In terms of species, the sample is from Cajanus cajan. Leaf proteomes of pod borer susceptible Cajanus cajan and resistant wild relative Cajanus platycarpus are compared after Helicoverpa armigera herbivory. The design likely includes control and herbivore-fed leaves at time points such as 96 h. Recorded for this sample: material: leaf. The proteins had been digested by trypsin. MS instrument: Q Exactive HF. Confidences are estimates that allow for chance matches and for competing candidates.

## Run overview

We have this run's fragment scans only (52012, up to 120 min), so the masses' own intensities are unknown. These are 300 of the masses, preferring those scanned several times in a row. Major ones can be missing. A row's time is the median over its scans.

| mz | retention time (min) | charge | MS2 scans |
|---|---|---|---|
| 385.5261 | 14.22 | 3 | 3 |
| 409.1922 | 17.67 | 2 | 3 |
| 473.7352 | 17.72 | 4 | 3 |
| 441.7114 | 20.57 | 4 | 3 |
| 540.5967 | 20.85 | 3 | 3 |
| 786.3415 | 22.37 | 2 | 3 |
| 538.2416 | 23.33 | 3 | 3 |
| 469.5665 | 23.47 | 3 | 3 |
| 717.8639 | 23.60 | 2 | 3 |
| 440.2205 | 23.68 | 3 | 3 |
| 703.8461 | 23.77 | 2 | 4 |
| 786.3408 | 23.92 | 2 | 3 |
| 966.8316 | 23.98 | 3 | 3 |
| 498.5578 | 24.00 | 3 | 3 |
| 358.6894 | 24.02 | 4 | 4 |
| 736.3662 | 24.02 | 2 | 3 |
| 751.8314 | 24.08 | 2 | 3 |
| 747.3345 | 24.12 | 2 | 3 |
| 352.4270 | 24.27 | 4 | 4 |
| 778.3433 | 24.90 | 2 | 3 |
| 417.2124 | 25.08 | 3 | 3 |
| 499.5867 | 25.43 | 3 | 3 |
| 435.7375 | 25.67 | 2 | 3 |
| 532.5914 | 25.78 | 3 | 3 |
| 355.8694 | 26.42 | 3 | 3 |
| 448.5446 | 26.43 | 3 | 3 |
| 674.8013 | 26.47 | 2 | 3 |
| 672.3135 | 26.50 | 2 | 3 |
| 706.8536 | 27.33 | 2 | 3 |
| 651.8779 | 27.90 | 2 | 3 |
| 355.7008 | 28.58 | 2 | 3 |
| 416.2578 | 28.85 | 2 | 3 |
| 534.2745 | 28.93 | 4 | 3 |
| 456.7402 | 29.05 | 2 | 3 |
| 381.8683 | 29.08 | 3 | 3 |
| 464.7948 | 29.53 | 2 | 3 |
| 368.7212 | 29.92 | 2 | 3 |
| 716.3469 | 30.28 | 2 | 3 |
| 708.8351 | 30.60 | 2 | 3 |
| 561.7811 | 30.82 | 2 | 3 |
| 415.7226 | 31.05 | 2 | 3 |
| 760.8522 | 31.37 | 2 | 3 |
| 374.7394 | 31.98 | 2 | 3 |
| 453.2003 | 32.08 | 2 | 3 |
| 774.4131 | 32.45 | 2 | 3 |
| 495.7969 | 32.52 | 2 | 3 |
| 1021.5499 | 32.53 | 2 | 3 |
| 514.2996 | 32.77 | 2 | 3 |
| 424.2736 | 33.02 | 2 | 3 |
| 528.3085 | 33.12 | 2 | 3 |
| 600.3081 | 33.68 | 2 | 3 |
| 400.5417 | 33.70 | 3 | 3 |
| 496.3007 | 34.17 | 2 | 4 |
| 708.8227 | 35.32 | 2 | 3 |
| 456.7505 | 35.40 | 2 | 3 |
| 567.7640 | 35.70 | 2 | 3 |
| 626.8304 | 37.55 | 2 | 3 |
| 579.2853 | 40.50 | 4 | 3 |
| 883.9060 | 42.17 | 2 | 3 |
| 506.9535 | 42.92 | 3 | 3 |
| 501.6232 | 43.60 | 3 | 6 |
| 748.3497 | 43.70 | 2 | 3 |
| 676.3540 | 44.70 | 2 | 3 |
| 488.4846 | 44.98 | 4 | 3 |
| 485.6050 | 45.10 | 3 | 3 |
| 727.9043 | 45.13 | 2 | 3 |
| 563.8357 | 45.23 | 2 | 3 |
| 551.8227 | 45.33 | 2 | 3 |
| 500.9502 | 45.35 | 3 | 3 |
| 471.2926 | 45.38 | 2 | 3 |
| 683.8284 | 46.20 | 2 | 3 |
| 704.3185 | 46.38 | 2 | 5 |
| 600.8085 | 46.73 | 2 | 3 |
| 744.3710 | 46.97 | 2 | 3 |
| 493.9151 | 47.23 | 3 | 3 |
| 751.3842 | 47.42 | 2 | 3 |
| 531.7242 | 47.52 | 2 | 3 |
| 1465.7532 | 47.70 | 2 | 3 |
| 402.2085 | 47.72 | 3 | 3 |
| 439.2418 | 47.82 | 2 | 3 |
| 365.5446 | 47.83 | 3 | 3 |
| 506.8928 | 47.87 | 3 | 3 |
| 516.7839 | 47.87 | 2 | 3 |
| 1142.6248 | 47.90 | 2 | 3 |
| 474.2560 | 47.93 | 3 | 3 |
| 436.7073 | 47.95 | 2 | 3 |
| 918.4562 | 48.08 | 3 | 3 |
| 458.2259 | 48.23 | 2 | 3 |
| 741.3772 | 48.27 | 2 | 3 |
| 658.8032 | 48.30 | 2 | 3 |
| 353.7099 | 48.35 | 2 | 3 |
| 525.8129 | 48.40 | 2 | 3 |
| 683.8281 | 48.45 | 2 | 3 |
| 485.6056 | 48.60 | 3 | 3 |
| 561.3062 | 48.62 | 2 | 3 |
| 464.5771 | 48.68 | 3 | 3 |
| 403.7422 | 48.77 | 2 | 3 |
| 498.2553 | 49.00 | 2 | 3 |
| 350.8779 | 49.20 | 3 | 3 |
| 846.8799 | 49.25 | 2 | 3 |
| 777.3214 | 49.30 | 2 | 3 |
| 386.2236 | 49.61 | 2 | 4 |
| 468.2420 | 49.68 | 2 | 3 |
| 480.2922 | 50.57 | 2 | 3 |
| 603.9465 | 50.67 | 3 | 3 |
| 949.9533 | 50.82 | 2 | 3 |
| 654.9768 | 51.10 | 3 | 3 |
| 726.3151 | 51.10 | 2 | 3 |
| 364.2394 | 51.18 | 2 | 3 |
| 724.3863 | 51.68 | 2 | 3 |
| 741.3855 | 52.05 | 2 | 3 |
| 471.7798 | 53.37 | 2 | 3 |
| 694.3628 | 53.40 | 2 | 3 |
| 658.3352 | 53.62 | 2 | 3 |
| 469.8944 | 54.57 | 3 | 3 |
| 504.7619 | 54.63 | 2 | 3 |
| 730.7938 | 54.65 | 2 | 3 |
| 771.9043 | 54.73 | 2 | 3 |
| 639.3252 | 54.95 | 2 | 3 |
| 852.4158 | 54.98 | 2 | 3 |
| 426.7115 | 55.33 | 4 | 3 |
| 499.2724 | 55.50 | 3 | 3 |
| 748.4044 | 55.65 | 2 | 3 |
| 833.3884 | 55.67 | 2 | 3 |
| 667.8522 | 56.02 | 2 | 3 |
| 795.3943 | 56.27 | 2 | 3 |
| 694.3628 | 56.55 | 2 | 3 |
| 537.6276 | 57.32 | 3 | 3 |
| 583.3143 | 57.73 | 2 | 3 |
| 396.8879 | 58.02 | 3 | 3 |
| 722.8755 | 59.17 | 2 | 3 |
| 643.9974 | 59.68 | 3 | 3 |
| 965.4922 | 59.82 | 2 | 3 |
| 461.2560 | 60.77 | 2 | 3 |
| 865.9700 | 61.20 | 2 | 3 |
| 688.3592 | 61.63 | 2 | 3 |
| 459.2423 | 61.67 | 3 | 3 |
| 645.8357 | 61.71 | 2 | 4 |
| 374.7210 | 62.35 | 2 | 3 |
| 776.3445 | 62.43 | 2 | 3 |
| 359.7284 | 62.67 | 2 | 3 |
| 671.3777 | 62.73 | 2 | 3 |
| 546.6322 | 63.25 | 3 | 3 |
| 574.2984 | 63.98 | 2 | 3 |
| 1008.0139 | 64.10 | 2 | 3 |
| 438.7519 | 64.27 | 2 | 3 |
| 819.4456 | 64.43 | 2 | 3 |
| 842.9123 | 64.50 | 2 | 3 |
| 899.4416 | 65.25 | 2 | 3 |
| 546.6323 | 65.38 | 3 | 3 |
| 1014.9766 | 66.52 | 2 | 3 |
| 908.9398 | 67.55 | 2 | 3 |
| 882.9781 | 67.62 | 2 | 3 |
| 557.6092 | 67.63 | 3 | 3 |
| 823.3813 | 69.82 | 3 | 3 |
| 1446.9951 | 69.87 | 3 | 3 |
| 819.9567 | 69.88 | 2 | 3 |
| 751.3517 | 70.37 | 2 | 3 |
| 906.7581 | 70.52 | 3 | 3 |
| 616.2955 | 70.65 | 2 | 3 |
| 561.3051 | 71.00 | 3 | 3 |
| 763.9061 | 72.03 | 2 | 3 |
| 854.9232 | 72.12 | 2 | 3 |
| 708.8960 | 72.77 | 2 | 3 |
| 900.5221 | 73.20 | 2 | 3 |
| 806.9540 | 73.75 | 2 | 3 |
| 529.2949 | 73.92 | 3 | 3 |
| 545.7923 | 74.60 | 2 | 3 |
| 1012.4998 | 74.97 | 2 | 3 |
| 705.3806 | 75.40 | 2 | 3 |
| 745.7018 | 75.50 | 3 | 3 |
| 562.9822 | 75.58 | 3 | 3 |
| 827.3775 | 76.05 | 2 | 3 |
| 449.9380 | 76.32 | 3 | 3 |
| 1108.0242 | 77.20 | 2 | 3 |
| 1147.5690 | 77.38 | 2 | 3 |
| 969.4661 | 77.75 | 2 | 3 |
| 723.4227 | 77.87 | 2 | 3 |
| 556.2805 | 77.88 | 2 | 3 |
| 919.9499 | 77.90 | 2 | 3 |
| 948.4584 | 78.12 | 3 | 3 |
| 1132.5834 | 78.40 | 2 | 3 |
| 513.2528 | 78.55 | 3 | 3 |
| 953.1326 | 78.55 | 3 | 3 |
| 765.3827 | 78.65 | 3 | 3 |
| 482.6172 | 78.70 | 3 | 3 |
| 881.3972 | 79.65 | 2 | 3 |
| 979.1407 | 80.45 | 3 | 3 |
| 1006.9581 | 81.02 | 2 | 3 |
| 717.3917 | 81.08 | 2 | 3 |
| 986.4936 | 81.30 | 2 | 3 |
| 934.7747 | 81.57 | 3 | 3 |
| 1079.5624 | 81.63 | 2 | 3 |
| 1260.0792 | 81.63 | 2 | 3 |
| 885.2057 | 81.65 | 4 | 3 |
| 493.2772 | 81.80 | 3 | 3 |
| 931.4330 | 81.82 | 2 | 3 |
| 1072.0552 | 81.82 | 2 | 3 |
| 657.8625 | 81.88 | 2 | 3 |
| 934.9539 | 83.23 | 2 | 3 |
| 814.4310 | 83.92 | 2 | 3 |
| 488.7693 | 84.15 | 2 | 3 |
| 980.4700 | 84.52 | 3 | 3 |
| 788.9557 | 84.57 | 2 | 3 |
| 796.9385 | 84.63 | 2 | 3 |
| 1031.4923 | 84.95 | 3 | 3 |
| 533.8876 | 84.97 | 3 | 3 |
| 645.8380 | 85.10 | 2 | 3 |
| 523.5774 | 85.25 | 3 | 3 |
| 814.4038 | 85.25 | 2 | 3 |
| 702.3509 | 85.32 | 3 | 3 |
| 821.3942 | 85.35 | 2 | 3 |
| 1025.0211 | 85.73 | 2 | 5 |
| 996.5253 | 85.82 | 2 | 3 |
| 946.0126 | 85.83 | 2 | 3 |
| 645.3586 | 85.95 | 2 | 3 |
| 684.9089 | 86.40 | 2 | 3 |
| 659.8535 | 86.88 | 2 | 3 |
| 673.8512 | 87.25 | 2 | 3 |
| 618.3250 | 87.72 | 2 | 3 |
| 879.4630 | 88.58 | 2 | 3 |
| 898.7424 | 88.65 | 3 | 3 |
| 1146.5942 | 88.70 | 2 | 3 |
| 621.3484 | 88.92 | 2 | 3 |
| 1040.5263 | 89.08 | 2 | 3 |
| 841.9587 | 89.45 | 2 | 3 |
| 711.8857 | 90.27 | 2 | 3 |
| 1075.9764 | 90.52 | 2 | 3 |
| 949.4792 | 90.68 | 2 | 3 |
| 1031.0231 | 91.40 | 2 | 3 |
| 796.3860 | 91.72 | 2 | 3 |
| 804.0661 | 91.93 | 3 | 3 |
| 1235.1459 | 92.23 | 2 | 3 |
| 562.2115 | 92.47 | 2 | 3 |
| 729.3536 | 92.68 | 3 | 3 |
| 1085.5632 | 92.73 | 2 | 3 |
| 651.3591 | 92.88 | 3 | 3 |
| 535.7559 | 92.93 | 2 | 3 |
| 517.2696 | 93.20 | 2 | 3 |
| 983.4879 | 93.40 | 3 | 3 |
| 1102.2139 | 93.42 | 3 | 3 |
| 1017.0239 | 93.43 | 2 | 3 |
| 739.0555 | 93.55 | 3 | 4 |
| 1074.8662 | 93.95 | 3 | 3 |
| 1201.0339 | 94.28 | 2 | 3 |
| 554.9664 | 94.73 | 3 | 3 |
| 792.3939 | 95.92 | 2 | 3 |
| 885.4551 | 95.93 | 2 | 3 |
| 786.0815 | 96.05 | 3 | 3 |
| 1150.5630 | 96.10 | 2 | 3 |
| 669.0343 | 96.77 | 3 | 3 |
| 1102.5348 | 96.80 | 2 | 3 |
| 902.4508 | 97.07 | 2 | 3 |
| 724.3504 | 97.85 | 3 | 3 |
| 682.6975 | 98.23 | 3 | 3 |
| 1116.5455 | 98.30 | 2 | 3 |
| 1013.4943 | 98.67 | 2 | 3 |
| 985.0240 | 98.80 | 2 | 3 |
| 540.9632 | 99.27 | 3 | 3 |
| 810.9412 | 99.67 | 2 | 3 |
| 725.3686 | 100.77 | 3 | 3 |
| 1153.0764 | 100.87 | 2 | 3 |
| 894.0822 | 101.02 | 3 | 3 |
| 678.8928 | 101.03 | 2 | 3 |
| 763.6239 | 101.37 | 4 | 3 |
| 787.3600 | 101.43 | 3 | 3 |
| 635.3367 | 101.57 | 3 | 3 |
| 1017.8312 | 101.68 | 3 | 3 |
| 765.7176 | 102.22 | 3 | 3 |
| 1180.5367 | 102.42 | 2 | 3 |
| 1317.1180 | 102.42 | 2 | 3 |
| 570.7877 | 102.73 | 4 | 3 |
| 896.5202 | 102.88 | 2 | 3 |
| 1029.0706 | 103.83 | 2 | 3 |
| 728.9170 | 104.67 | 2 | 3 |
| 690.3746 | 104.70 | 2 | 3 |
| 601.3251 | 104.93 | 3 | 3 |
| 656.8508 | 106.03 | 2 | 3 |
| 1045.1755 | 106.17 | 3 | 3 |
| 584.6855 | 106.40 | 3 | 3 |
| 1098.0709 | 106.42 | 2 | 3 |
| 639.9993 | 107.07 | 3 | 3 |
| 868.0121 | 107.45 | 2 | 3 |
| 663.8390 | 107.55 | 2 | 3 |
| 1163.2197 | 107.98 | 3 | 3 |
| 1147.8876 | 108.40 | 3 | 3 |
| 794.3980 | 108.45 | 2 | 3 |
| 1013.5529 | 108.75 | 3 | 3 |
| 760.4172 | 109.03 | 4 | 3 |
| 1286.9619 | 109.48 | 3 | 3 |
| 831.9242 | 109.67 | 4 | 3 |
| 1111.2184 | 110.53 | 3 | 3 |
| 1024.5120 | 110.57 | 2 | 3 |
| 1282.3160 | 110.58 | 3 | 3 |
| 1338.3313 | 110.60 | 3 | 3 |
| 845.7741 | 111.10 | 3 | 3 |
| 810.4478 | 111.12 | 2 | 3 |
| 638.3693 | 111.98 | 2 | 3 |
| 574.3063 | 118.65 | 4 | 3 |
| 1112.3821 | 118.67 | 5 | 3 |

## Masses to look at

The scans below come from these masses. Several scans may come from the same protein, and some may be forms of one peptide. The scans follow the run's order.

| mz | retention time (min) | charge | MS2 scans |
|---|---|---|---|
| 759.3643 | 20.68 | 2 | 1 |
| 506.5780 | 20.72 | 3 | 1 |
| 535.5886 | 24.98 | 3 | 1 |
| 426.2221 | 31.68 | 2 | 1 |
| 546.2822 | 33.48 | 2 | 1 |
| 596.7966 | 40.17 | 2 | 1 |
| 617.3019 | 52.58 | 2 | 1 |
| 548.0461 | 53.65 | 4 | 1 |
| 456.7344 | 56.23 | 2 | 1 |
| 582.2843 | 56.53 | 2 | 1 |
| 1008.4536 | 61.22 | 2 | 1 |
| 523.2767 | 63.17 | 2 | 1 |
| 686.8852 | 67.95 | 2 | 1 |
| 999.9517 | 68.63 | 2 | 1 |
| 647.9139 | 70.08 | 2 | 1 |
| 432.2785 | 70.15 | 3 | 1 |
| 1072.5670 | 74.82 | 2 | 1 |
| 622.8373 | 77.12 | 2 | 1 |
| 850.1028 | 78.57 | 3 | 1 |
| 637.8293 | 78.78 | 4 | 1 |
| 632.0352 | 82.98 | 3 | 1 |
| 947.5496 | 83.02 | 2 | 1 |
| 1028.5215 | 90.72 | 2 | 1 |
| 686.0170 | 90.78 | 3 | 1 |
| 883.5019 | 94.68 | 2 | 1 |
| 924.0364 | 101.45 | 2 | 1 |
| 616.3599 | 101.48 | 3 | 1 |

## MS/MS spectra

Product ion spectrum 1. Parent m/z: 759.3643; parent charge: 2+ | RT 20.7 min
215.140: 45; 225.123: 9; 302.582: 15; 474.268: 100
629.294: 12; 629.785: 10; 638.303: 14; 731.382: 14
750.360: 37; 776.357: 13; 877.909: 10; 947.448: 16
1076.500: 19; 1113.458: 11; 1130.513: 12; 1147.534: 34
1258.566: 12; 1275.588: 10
Peptide call: EIQAETDREAGGNK (confidence 0.90)
Source protein: Dynamin-related protein 3A (KK1_017647, A0A151T7P2)
Assignments:
215.140,a2
225.123,b2-H2O
629.294,b12^2
629.785,y12-NH3^2
638.303,y12^2
731.382,y7
750.360,precursor-H2O^2
947.448,y9
1076.500,y10
1130.513,y11-NH3
1147.534,y11
1258.566,y12-NH3
1275.588,y12

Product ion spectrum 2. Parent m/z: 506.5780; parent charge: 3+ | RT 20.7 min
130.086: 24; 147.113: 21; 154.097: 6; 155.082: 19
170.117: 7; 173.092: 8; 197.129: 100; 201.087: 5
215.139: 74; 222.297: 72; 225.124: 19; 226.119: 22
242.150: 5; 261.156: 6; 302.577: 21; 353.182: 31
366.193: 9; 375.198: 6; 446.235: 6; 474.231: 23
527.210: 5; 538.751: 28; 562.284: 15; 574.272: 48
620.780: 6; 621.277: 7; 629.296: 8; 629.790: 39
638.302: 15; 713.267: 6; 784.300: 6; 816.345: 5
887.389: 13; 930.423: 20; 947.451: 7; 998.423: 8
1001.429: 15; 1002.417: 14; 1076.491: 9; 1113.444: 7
The same neutral mass as scan 1, in a different charge state and at about the same time. Recurring here: that scan's b12^2, y9, y10 and y12^2.
Peptide call: EIQAETDREAGGNK (confidence 0.99)
Source protein: Dynamin-related protein 3A (KK1_017647, A0A151T7P2)
Assignments:
130.086,y1-NH3
147.113,y1
173.092,internal AE-CO
201.087,internal AE
215.139,a2
225.124,b2-H2O
242.150,internal IQ
261.156,y2
353.182,b3-H2O
366.193,y7^2
375.198,y4
446.235,y5
474.231,y9^2
538.751,y10^2
574.272,y11^2
620.780,b12-NH3^2
621.277,b12-NH3^2 iso1
629.296,b12^2
629.790,y12-NH3^2
638.302,y12^2
930.423,y9-NH3
947.451,y9
1076.491,y10

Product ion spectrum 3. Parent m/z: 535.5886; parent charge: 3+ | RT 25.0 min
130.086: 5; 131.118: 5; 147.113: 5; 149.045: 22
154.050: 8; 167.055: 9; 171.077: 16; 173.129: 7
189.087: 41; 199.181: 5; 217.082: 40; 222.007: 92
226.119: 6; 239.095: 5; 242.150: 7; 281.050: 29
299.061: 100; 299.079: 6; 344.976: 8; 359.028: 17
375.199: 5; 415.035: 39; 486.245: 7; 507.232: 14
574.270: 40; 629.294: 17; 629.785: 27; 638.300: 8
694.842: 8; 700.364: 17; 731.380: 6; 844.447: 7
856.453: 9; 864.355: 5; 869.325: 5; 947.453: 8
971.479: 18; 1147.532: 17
Against scan 1, this peptide measures about 87.03 Da heavier. The peaks in common include scan 1's y7, y9, y11 and y12^2.
Peptide call: SEIQAETDREAGGNK (confidence 0.99)
Source protein: a variant or close relative of Dynamin-related protein 3A (KK1_017647, A0A151T7P2)
Assignments:
130.086,y1-NH3
147.113,y1
189.087,a2
217.082,b2
375.199,y4
507.232,b9-NH3^2
574.270,y11^2
629.294,y12-H2O^2
629.785,y12-NH3^2
638.300,y12^2
694.842,y13^2
731.380,y7
947.453,y9
1147.532,y11

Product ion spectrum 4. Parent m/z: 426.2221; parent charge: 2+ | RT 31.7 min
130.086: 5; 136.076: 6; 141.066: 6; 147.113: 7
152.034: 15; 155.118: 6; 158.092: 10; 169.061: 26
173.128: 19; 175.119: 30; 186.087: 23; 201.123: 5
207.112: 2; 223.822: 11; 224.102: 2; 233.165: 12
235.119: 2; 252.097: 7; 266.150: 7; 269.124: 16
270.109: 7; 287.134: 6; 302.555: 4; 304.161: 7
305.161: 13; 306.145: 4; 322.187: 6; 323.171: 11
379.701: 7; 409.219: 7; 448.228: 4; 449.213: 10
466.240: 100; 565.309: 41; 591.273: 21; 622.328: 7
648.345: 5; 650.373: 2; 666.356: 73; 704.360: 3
Peptide call: GQTVGSFR (confidence 0.99)
Source protein: Protoporphyrinogen oxidase (KK1_003887, A0A151SSA5)
Assignments:
158.092,a2
169.061,b2-NH3
173.128,internal TV-CO
175.119,y1
186.087,b2
201.123,internal TV
269.124,b3-H2O
270.109,b3-NH3
287.134,b3
305.161,y2-NH3
322.187,y2
409.219,y3
448.228,y4-H2O
449.213,y4-NH3
466.240,y4
565.309,y5
648.345,y6-H2O
666.356,y6

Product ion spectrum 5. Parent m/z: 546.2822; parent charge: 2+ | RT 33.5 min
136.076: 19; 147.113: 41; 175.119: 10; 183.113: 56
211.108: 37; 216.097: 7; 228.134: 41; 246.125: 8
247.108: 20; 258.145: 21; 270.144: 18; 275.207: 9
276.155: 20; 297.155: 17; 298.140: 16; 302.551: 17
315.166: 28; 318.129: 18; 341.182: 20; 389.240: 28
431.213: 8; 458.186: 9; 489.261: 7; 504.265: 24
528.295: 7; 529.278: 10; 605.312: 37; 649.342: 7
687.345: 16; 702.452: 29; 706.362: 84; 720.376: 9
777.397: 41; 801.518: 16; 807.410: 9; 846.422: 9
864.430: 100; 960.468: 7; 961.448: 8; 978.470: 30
Peptide call: LNSATTDLEK (confidence 0.99)
Source protein: ATP synthase F1 complex delta/epsilon subunit N-terminal domain-containing protein (KK1_037380, A0A151RF49)
Assignments:
147.113,y1
211.108,b2-NH3
228.134,b2
258.145,y2-H2O
276.155,y2
297.155,b3-H2O
298.140,b3-NH3
315.166,b3
318.129,internal TTD
389.240,y3
431.213,internal TTDL
504.265,y4
605.312,y5
706.362,y6
777.397,y7
846.422,y8-H2O
864.430,y8
960.468,y9-H2O
961.448,y9-NH3
978.470,y9

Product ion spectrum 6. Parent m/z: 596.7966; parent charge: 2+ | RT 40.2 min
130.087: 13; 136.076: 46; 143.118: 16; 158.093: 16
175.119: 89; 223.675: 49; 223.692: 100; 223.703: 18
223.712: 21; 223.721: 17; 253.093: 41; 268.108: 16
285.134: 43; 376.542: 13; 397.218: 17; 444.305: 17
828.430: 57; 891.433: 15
Peptide call: FHDFSDIRR (confidence 0.80)
Source protein: Dynamin-related protein 3A (KK1_017647, A0A151T7P2), if the peptide is right
Assignments:
158.093,y1-NH3
175.119,y1
285.134,b2
397.218,y6^2
444.305,y3
891.433,y7-NH3

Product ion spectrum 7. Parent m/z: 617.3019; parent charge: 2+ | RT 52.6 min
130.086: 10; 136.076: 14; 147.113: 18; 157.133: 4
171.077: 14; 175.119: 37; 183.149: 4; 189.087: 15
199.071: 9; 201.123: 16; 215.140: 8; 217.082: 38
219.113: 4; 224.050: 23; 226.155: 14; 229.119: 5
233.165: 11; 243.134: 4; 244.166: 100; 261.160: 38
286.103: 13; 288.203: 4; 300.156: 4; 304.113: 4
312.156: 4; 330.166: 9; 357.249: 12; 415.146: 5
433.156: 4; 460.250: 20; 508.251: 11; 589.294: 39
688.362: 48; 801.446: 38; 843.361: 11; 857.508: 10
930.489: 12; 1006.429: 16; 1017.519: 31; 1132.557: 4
Peptide call: TDSELVEAVDR (confidence 0.99)
Source protein: Protoporphyrinogen oxidase (KK1_003887, A0A151SSA5)
Assignments:
175.119,y1
189.087,a2
199.071,b2-H2O
201.123,internal VE-CO
215.140,internal EL-CO
217.082,b2
229.119,internal VE
243.134,internal EL
286.103,b3-H2O
300.156,internal VEA
304.113,b3
312.156,internal SEL-H2O
330.166,internal SEL
415.146,b4-H2O
433.156,b4
460.250,y4
589.294,y5
688.362,y6
801.446,y7
930.489,y8
1017.519,y9
1132.557,y10

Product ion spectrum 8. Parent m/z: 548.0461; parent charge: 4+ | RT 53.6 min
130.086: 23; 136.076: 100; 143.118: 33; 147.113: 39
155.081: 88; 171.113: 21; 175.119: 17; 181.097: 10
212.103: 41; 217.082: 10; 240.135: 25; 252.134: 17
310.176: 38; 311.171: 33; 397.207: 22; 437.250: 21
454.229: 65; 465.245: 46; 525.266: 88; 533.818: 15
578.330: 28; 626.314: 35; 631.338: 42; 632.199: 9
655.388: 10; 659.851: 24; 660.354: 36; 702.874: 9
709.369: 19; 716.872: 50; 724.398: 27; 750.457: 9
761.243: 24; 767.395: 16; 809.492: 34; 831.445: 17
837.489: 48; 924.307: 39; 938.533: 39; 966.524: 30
Peptide call: no reliable match

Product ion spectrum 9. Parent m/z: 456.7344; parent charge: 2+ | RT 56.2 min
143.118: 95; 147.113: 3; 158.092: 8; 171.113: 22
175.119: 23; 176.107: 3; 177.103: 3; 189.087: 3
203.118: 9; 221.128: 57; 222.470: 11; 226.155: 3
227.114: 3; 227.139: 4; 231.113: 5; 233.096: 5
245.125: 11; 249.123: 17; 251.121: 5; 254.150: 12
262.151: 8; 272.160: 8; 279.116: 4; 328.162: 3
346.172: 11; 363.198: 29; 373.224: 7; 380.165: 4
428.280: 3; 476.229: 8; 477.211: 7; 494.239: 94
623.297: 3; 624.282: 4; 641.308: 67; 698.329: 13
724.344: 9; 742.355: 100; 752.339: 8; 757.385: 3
Peptide call: GITFMTSR (confidence 0.99)
Source protein: peptidylprolyl isomerase (KK1_006366, A0A151U3B4)
Assignments:
143.118,a2
158.092,y1-NH3
171.113,b2
175.119,y1
189.087,internal TS
221.128,internal TF-CO
231.113,internal TF-H2O
233.096,internal MT
245.125,y2-NH3
249.123,internal TF
251.121,internal FM-CO
254.150,b3-H2O
262.151,y2
272.160,b3
279.116,internal FM
346.172,y3-NH3
363.198,y3
380.165,internal TFM
476.229,y4-H2O
477.211,y4-NH3
494.239,y4
623.297,y5-H2O
624.282,y5-NH3
641.308,y5
724.344,y6-H2O
742.355,y6

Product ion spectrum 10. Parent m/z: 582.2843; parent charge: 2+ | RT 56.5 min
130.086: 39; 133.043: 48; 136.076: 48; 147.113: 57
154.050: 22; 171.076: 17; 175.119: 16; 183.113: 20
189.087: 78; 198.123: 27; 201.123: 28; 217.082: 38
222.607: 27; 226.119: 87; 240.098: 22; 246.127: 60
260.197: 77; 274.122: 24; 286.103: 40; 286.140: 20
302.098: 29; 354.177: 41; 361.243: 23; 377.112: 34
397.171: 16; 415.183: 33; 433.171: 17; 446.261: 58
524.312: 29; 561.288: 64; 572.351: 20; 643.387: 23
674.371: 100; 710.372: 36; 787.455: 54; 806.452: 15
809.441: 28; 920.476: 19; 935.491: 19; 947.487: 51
Peptide call: SEC[Carbamidomethyl]LIDGELK (confidence 0.99)
Source protein: Protoporphyrinogen oxidase (KK1_003887, A0A151SSA5)
Assignments:
130.086,y1-NH3
133.043,C(cam) immonium
147.113,y1
189.087,a2
217.082,b2
246.127,internal C[Carbamidomethyl]L-CO
260.197,y2
274.122,internal C[Carbamidomethyl]L
286.140,internal IDG
302.098,internal DGE
377.112,b3
415.183,internal IDGE
446.261,y4
561.288,y5
674.371,y6
787.455,y7
947.487,y8

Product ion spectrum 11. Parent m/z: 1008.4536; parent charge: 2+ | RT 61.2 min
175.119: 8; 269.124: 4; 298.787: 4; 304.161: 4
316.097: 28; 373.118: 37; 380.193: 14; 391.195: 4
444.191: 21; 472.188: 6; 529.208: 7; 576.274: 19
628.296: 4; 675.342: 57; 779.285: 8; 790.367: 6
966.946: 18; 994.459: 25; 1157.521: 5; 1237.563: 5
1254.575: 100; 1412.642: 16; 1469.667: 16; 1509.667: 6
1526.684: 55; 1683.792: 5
Peptide call: QGM[Oxidation]GVGGGTPYGFDVGQSER selected as M+1 (confidence 0.99)
Source protein: peptidylprolyl isomerase (KK1_006366, A0A151U3B4)
Assignments:
175.119,y1
269.124,b3-CH4SO
304.161,y2
316.097,b3-NH3
373.118,b4-NH3
391.195,y3
472.188,b5-NH3
529.208,b6-NH3
576.274,y5
675.342,y6
790.367,y7
994.459,y9
1157.521,y10
1254.575,y11
1412.642,y13
1469.667,y14
1509.667,y15-NH3
1526.684,y15

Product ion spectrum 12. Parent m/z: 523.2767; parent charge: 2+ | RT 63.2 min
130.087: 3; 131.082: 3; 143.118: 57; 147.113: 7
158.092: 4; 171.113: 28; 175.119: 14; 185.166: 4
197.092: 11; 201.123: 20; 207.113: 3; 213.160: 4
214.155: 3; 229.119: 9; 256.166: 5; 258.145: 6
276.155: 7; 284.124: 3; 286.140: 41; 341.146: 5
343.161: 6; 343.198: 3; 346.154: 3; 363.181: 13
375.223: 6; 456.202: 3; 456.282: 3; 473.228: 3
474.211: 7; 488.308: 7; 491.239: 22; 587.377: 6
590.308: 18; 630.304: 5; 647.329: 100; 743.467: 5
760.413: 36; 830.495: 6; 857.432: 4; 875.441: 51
Peptide call: GLDLGVQGMR (confidence 0.99)
Source protein: peptidylprolyl isomerase (KK1_006366, A0A151U3B4)
Assignments:
143.118,a2
158.092,y1-NH3
171.113,b2
175.119,y1
201.123,internal LD-CO
229.119,internal LD
258.145,a3
286.140,b3
346.154,y3-NH3
363.181,y3
473.228,y4-H2O
474.211,y4-NH3
491.239,y4
590.308,y5
630.304,y6-NH3
647.329,y6
760.413,y7
857.432,y8-H2O
875.441,y8

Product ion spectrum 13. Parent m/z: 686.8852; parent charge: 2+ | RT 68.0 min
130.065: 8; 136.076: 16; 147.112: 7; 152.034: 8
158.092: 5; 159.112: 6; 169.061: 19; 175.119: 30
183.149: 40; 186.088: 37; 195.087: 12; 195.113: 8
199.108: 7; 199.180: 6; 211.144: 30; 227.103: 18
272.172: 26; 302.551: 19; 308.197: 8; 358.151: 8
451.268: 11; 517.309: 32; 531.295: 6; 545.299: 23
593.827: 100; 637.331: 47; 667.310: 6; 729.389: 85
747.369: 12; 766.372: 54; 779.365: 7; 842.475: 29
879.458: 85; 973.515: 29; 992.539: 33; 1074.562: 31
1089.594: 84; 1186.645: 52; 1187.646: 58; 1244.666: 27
Peptide call: KGLTMLPDAISAR (confidence 0.99)
Source protein: Protoporphyrinogen oxidase (KK1_003887, A0A151SSA5)
Assignments:
158.092,y1-NH3
175.119,y1
517.309,y5
531.295,b5
729.389,y7
842.475,y8
973.515,y9
1074.562,y10
1187.646,y11
1244.666,y12
Apparently also in the isolation window: GQPPIIEGELYR/2 at m/z 686.37, with b2 186.088, y3 451.268, y5 637.331, y6 766.372, y7 879.458, y8 992.539, y9 1089.594, y10 1186.645

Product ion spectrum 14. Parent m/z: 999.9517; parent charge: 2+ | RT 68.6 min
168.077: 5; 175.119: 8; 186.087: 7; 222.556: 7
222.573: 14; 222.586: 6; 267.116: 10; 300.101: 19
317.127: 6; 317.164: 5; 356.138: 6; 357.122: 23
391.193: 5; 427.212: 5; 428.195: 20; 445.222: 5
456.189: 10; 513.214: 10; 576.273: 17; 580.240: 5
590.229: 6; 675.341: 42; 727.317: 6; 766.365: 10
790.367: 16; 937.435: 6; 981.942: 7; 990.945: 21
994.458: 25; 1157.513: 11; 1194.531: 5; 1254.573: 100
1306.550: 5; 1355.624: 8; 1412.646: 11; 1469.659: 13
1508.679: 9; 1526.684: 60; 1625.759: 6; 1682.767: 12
Peptide call: QGMGVGGGTPYGFDVGQSER (confidence 0.99)
Source protein: peptidylprolyl isomerase (KK1_006366, A0A151U3B4)
Assignments:
168.077,b2-H2O
175.119,y1
186.087,b2
300.101,b3-NH3
317.127,b3
356.138,b4-H2O
357.122,b4-NH3
391.193,y3
456.189,b5-NH3
513.214,b6-NH3
576.273,y5
580.240,internal PYGFD
675.341,y6
727.317,b9-H2O
790.367,y7
937.435,y8
990.945,precursor-H2O^2
994.458,y9
1157.513,y10
1254.573,y11
1306.550,b14-H2O
1355.624,y12
1412.646,y13
1469.659,y14
1508.679,y15-H2O
1526.684,y15
1625.759,y16
1682.767,y17

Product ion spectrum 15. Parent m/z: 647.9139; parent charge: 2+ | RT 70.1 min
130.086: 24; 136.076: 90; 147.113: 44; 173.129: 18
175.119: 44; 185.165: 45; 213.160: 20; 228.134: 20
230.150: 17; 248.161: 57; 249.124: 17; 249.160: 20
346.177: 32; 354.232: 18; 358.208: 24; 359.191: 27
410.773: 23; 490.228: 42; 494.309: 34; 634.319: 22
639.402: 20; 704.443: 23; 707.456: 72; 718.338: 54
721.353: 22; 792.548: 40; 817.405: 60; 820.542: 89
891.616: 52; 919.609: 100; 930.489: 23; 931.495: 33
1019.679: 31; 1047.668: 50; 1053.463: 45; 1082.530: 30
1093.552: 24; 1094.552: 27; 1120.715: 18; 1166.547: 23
Peptide call: RPLVLQLVQTK (confidence 0.99)
Source protein: Dynamin-related protein 3A (KK1_017647, A0A151T7P2)
Assignments:
130.086,y1-NH3
147.113,y1
230.150,y2-H2O
248.161,y2
354.232,b6^2
358.208,y3-H2O
359.191,y3-NH3
410.773,b7^2
639.402,precursor-NH3^2
707.456,b6
792.548,a7
820.542,b7
891.616,a8
919.609,b8
1019.679,a9
1047.668,b9
1120.715,y10-H2O

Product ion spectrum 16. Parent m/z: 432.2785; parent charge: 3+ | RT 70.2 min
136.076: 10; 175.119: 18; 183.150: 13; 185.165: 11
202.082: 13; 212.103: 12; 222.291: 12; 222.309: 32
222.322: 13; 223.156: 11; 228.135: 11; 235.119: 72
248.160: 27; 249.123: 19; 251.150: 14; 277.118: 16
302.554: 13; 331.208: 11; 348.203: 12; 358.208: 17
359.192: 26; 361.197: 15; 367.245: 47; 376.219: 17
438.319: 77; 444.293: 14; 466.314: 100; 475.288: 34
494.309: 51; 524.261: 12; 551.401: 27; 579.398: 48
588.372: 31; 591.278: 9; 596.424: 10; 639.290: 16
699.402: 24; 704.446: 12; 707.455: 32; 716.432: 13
Peptide call: RPLVLQLVQTK (confidence 0.99)
Source protein: Dynamin-related protein 3A (KK1_017647, A0A151T7P2)
Assignments:
175.119,b3-H2O^2
228.135,internal VQ
248.160,y2
358.208,y3-H2O
359.192,y3-NH3
367.245,b3
376.219,y3
438.319,a4
466.314,b4
475.288,y4
551.401,a5
579.398,b5
588.372,y5
699.402,y6-NH3
707.455,b6
716.432,y6

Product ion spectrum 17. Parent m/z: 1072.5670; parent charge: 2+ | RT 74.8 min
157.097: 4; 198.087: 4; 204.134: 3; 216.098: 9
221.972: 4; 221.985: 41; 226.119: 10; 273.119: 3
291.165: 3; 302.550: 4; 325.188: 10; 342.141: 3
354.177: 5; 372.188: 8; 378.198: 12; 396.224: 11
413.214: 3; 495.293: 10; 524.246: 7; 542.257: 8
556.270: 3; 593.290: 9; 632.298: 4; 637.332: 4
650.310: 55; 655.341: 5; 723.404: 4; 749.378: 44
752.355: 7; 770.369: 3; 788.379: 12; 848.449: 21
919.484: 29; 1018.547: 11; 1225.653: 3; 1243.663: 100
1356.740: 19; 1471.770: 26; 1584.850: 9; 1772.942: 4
Peptide call: VGSQSTIDLPQVAVVGSQSSGK (confidence 0.99)
Source protein: Dynamin-related protein 3A (KK1_017647, A0A151T7P2)
Assignments:
157.097,b2
198.087,internal SQ-H2O
204.134,y2
216.098,internal SQ
226.119,b3-H2O
273.119,internal GSQ
291.165,y3
325.188,internal PQV
354.177,b4-H2O
372.188,b4
378.198,y4
396.224,internal PQVA
495.293,internal PQVAV
542.257,b6-H2O
593.290,y6
632.298,y7-H2O
650.310,y7
655.341,b7-H2O
749.378,y8
770.369,b8-H2O
788.379,b8
848.449,y9
919.484,y10
1018.547,y11
1225.653,b12
1243.663,y13
1356.740,y14
1471.770,y15
1584.850,y16
1772.942,y18

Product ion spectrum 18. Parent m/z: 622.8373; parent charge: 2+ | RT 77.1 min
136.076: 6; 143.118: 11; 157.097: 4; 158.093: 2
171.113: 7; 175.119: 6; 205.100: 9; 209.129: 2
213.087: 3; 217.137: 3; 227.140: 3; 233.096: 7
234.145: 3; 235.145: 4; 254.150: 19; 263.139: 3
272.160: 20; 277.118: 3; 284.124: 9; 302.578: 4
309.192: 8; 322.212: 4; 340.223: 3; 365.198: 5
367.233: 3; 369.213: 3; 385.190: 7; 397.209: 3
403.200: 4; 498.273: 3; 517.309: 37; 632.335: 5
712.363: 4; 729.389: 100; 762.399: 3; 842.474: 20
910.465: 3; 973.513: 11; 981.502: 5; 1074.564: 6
Compared with scan 13, the neutral mass is about 128.10 Da lighter. Shared peaks include scan 13's y1, y5, y7, y8, y9 and y10. Moved by the same mass: scan 13's b5 to 403.200 (b4 here).
Peptide call: GLTMLPDAISAR (confidence 0.99)
Source protein: Protoporphyrinogen oxidase (KK1_003887, A0A151SSA5)
Assignments:
143.118,a2
158.093,y1-NH3
171.113,b2
175.119,y1
205.100,internal TM-CO
213.087,internal PD
233.096,internal TM
254.150,b3-H2O
272.160,b3
284.124,internal PDA
365.198,y7^2
385.190,b4-H2O
397.209,internal LPDA
403.200,b4
498.273,b5-H2O
517.309,y5
632.335,y6
712.363,y7-NH3
729.389,y7
842.474,y8
973.513,y9
981.502,b10-H2O
1074.564,y10

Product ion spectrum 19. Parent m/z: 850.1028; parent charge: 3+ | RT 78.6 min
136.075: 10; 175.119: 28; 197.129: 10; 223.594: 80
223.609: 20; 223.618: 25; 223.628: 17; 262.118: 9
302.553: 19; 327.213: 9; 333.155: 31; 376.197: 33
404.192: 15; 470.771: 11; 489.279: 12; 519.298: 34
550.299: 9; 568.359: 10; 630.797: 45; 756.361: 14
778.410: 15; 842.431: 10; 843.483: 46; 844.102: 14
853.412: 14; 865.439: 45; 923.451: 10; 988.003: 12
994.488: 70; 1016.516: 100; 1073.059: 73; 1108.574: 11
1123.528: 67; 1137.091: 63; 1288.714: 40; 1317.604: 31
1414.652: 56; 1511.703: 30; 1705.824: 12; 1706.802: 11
Peptide call: AGFGALGIRPPPPGHEESVEEFVR (confidence 0.99)
Source protein: Protoporphyrinogen oxidase (KK1_003887, A0A151SSA5)
Assignments:
175.119,y1
262.118,internal GFG
327.213,internal GIR
333.155,b4
376.197,a5
404.192,b5
470.771,b10^2
519.298,b11^2
550.299,y4
630.797,y10^2
756.361,y13^2
778.410,y6
842.431,b17^2
843.483,b9
844.102,precursor-H2O^3
853.412,y15^2
865.439,y7
988.003,y17^2
994.488,y8
1016.516,y18^2
1073.059,y19^2
1108.574,y20^2
1123.528,y9
1137.091,y21^2
1288.714,b14
1317.604,y11
1414.652,y12
1511.703,y13
1705.824,y15

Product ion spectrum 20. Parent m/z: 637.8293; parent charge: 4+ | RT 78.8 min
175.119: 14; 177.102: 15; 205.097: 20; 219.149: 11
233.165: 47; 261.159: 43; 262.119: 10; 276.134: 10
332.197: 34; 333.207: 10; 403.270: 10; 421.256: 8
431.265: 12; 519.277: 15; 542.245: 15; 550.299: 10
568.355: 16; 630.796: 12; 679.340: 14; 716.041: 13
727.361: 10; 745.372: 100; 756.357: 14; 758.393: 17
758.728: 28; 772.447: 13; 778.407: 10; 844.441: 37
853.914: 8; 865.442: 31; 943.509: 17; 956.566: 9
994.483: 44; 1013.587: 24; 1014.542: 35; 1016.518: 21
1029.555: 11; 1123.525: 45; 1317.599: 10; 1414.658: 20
The same neutral mass as scan 19, in a different charge state and at about the same time. The peaks in common include scan 19's y7, y8, y9, y10^2, y11, y12, y13^2 and y18^2.
Peptide call: AGFGALGIRPPPPGHEESVEEFVR (confidence 0.99)
Source protein: Protoporphyrinogen oxidase (KK1_003887, A0A151SSA5)
Assignments:
175.119,y1
262.119,internal GFG
276.134,b3
421.256,y3
550.299,y4
630.796,y10^2
679.340,y5
756.357,y13^2
758.393,y21^3
758.728,y21^3 iso1
778.407,y6
865.442,y7
994.483,y8
1016.518,y18^2
1123.525,y9
1317.599,y11
1414.658,y12

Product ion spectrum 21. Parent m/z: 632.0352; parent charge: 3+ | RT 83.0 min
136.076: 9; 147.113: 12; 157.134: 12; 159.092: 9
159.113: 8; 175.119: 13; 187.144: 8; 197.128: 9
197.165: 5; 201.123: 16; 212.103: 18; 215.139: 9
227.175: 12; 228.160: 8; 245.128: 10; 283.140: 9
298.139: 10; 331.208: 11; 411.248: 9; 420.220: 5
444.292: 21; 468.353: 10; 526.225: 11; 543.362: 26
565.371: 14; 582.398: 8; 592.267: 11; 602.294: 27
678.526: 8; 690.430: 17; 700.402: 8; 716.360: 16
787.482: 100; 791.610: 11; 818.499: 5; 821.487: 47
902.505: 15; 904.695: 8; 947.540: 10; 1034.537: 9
Peptide call: KILINPNAQDPFVLGVR (confidence 0.99)
Source protein: Protoporphyrinogen oxidase (KK1_003887, A0A151SSA5)
Assignments:
175.119,y1
212.103,internal NP
227.175,internal IL
245.128,internal PF
283.140,internal PNA
331.208,y3
444.292,y4
468.353,b4
526.225,internal PNAQD
543.362,y5
565.371,b5-NH3
582.398,b5
690.430,y6
787.482,y7
902.505,y8

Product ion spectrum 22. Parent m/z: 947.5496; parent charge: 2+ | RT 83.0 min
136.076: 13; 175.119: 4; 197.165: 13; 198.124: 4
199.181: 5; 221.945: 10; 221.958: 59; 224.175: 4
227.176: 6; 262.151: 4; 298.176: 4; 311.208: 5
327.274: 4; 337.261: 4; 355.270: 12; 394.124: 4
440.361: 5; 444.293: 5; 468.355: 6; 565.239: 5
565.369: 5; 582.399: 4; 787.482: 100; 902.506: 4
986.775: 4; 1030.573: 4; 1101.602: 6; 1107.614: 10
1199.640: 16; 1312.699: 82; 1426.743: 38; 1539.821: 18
Same neutral mass as scan 21, in a different charge state and at about the same time. Shared peaks include that scan's b4, b5, y1, y4, y7 and y8.
Peptide call: KILINPNAQDPFVLGVR (confidence 0.99)
Source protein: Protoporphyrinogen oxidase (KK1_003887, A0A151SSA5)
Assignments:
175.119,y1
199.181,internal IL-CO
224.175,b2-H2O
227.176,internal IL
327.274,a3
337.261,b3-H2O
355.270,b3
440.361,a4
444.293,y4
468.355,b4
565.369,b5-NH3
582.399,b5
787.482,y7
902.506,y8
1030.573,y9
1101.602,y10
1107.614,b10
1312.699,y12
1426.743,y13
1539.821,y14

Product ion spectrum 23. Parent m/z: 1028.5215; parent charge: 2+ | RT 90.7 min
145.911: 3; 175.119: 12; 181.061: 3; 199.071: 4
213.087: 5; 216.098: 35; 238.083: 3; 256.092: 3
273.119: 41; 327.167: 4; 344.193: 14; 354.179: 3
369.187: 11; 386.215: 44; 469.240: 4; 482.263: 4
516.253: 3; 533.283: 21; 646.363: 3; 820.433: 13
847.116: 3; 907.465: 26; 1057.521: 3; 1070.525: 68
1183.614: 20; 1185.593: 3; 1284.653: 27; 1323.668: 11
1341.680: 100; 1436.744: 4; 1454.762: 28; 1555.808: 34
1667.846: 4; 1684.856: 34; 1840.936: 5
Peptide call: SQGVETLGTIYSSSLFPNR (confidence 0.99)
Source protein: Protoporphyrinogen oxidase (KK1_003887, A0A151SSA5)
Assignments:
175.119,y1
199.071,b2-NH3
216.098,b2
256.092,b3-NH3
273.119,b3
354.179,b4-H2O
369.187,y3-NH3
386.215,y3
516.253,y4-NH3
533.283,y4
646.363,y5
820.433,y7
907.465,y8
1070.525,y9
1183.614,y10
1284.653,y11
1341.680,y12
1436.744,y13-H2O
1454.762,y13
1555.808,y14
1684.856,y15
1840.936,y17

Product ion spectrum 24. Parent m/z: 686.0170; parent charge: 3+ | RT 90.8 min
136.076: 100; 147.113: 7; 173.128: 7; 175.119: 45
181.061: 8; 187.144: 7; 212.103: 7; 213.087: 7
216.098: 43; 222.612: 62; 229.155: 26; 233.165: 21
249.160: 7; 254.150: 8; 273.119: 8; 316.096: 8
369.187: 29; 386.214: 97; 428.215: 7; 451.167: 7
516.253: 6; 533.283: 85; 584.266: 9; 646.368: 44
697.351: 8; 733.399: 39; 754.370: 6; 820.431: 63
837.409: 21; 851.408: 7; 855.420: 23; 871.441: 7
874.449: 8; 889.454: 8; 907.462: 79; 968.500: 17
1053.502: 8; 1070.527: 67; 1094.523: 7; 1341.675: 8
The same neutral mass as scan 23, in a different charge state and at about the same time. The peaks in common include that scan's y1, y3, y4, y5, y7, y8, y9 and y12.
Peptide call: SQGVETLGTIYSSSLFPNR (confidence 0.99)
Source protein: Protoporphyrinogen oxidase (KK1_003887, A0A151SSA5)
Assignments:
136.076,Y immonium
175.119,y1
212.103,internal PN
216.098,b2
273.119,b3
369.187,y3-NH3
386.214,y3
516.253,y4-NH3
533.283,y4
584.266,b6-H2O
646.368,y5
697.351,b7-H2O
733.399,y6
754.370,b8-H2O
820.431,y7
855.420,b9-H2O
889.454,y8-H2O
907.462,y8
968.500,b10-H2O
1053.502,y9-NH3
1070.527,y9
1341.675,y12

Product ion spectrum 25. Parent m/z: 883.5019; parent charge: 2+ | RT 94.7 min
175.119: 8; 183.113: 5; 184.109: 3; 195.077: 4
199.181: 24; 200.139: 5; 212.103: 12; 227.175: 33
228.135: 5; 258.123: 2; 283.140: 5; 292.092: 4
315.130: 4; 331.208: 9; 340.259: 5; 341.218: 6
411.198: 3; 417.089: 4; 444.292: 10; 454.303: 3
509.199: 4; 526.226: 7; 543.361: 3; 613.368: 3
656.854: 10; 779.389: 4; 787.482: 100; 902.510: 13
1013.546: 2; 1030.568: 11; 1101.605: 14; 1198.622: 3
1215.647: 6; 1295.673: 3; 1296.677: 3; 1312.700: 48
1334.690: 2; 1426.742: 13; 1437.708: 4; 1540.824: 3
Relative to scan 21, the neutral mass is about 128.09 Da lighter. The peaks in common include that scan's y1, y3, y4, y5, y7 and y8. Moved by the same mass: that scan's b4 to 340.259 (b3 here), b5 to 454.303 (b4 here).
Peptide call: ILINPNAQDPFVLGVR (confidence 0.99)
Source protein: Protoporphyrinogen oxidase (KK1_003887, A0A151SSA5)
Assignments:
175.119,y1
184.109,internal NP-CO
199.181,a2
200.139,internal IN-CO
212.103,internal NP
227.175,b2
228.135,internal IN
283.140,internal PNA
315.130,internal AQD
331.208,y3
340.259,b3
341.218,internal LIN
411.198,internal PNAQ
444.292,y4
454.303,b4
526.226,internal PNAQD
543.361,y5
613.368,internal PFVLGV
656.854,y12^2
787.482,y7
902.510,y8
1013.546,y9-NH3
1030.568,y9
1101.605,y10
1198.622,y11-NH3
1215.647,y11
1295.673,y12-NH3
1296.677,y12-NH3 iso1
1312.700,y12
1426.742,y13

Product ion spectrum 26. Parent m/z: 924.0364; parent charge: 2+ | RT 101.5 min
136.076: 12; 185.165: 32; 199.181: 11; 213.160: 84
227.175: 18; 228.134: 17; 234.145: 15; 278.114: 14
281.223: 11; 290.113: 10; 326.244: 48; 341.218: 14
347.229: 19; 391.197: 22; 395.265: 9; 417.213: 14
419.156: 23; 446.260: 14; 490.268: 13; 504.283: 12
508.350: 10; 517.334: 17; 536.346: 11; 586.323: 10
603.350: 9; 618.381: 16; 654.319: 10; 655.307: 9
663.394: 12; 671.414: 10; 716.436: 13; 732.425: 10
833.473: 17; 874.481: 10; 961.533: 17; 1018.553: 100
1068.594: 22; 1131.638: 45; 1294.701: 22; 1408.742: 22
Peptide call: VLLLNYIGGATNTGILSK (confidence 0.99)
Source protein: Protoporphyrinogen oxidase (KK1_003887, A0A151SSA5)
Assignments:
136.076,Y immonium
185.165,a2
199.181,internal LL-CO
213.160,b2
227.175,internal LL
228.134,internal LN
234.145,y2
278.114,internal NY
326.244,b3
341.218,internal LLN
347.229,y3
391.197,internal LNY
504.283,internal LLNY
517.334,y5
536.346,b5-NH3
618.381,y6
716.436,b6
732.425,y7
833.473,y8
961.533,y10
1018.553,y11
1131.638,y12
1294.701,y13
1408.742,y14

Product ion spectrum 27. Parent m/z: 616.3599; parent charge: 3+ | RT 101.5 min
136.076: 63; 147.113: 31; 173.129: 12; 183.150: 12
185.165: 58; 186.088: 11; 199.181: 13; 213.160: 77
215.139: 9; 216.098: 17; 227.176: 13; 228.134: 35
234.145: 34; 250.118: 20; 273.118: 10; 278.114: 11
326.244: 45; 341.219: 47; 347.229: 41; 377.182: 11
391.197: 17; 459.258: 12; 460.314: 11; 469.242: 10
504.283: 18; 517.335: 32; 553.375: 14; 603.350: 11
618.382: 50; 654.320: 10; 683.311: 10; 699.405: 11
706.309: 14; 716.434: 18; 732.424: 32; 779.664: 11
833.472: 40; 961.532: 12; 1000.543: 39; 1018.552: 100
The same neutral mass as scan 26, at another charge and at about the same time. Shared peaks include scan 26's y2, y3, y5, y6, y7, y8, y10 and y11.
Peptide call: VLLLNYIGGATNTGILSK (confidence 0.99)
Source protein: Protoporphyrinogen oxidase (KK1_003887, A0A151SSA5)
Assignments:
136.076,Y immonium
147.113,y1
185.165,a2
186.088,internal GGA
199.181,internal LL-CO
213.160,b2
216.098,internal TN
227.176,internal LL
228.134,internal LN
234.145,y2
250.118,internal NY-CO
273.118,internal NTG
278.114,internal NY
326.244,b3
341.219,internal LLN
347.229,y3
391.197,internal LNY
460.314,y4
504.283,internal LLNY
517.335,y5
553.375,b5
618.382,y6
699.405,b6-NH3
716.434,b6
732.424,y7
833.472,y8
961.532,y10
1000.543,y11-H2O
1018.552,y11

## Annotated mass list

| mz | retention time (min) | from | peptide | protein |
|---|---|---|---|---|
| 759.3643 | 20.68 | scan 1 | EIQAETDREAGGNK | Dynamin-related protein 3A (A0A151T7P2) |
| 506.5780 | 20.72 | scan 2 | EIQAETDREAGGNK | Dynamin-related protein 3A (A0A151T7P2) |
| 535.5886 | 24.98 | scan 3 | SEIQAETDREAGGNK | a variant or close relative of Dynamin-related protein 3A (A0A151T7P2) |
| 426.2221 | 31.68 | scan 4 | GQTVGSFR | Protoporphyrinogen oxidase (A0A151SSA5) |
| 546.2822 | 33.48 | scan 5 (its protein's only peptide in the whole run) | LNSATTDLEK | ATP synthase F1 complex delta/epsilon subunit N-terminal domain-containing protein (A0A151RF49) (rests on one peptide) |
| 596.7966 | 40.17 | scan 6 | FHDFSDIRR (uncertain) | Dynamin-related protein 3A (A0A151T7P2), if the peptide is right |
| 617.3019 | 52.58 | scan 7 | TDSELVEAVDR | Protoporphyrinogen oxidase (A0A151SSA5) |
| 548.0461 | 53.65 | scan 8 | no label | - |
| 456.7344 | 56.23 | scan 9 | GITFMTSR | peptidylprolyl isomerase (A0A151U3B4) |
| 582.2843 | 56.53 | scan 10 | SEC[Carbamidomethyl]LIDGELK | Protoporphyrinogen oxidase (A0A151SSA5) |
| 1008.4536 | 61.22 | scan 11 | QGM[Oxidation]GVGGGTPYGFDVGQSER selected as M+1 | peptidylprolyl isomerase (A0A151U3B4) |
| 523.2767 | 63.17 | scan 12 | GLDLGVQGMR | peptidylprolyl isomerase (A0A151U3B4) |
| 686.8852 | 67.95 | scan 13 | KGLTMLPDAISAR | Protoporphyrinogen oxidase (A0A151SSA5) |
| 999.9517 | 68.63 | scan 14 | QGMGVGGGTPYGFDVGQSER | peptidylprolyl isomerase (A0A151U3B4) |
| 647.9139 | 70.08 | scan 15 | RPLVLQLVQTK | Dynamin-related protein 3A (A0A151T7P2) |
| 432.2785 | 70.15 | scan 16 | RPLVLQLVQTK | Dynamin-related protein 3A (A0A151T7P2) |
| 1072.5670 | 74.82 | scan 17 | VGSQSTIDLPQVAVVGSQSSGK | Dynamin-related protein 3A (A0A151T7P2) |
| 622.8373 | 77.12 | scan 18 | GLTMLPDAISAR | Protoporphyrinogen oxidase (A0A151SSA5) |
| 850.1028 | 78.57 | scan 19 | AGFGALGIRPPPPGHEESVEEFVR | Protoporphyrinogen oxidase (A0A151SSA5) |
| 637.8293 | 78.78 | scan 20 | AGFGALGIRPPPPGHEESVEEFVR | Protoporphyrinogen oxidase (A0A151SSA5) |
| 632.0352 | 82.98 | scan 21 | KILINPNAQDPFVLGVR | Protoporphyrinogen oxidase (A0A151SSA5) |
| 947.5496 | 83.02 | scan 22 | KILINPNAQDPFVLGVR | Protoporphyrinogen oxidase (A0A151SSA5) |
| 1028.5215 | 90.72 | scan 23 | SQGVETLGTIYSSSLFPNR | Protoporphyrinogen oxidase (A0A151SSA5) |
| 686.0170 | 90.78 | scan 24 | SQGVETLGTIYSSSLFPNR | Protoporphyrinogen oxidase (A0A151SSA5) |
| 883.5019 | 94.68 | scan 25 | ILINPNAQDPFVLGVR | Protoporphyrinogen oxidase (A0A151SSA5) |
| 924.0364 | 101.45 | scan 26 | VLLLNYIGGATNTGILSK | Protoporphyrinogen oxidase (A0A151SSA5) |
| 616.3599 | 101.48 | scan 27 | VLLLNYIGGATNTGILSK | Protoporphyrinogen oxidase (A0A151SSA5) |

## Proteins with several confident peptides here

- Scans 1, 2, 3, 15, 16 and 17: 4 peptides of Dynamin-related protein 3A (KK1_017647, A0A151T7P2) or of its close relatives. Scan 6 may belong here too.
- Scans 4, 7, 10, 13, 18, 19, 20, 21, 22, 23, 24, 25, 26 and 27: 10 peptides of Protoporphyrinogen oxidase (KK1_003887, A0A151SSA5). These scans cover residues 185-208, 282-302, 388-397, 406-424, 430-458 and 462-478 of its 546 residues.
- Scans 9, 11, 12 and 14: 3 peptides of peptidylprolyl isomerase (KK1_006366, A0A151U3B4). These scans cover residues 122-149 and 155-164 of its 216 residues.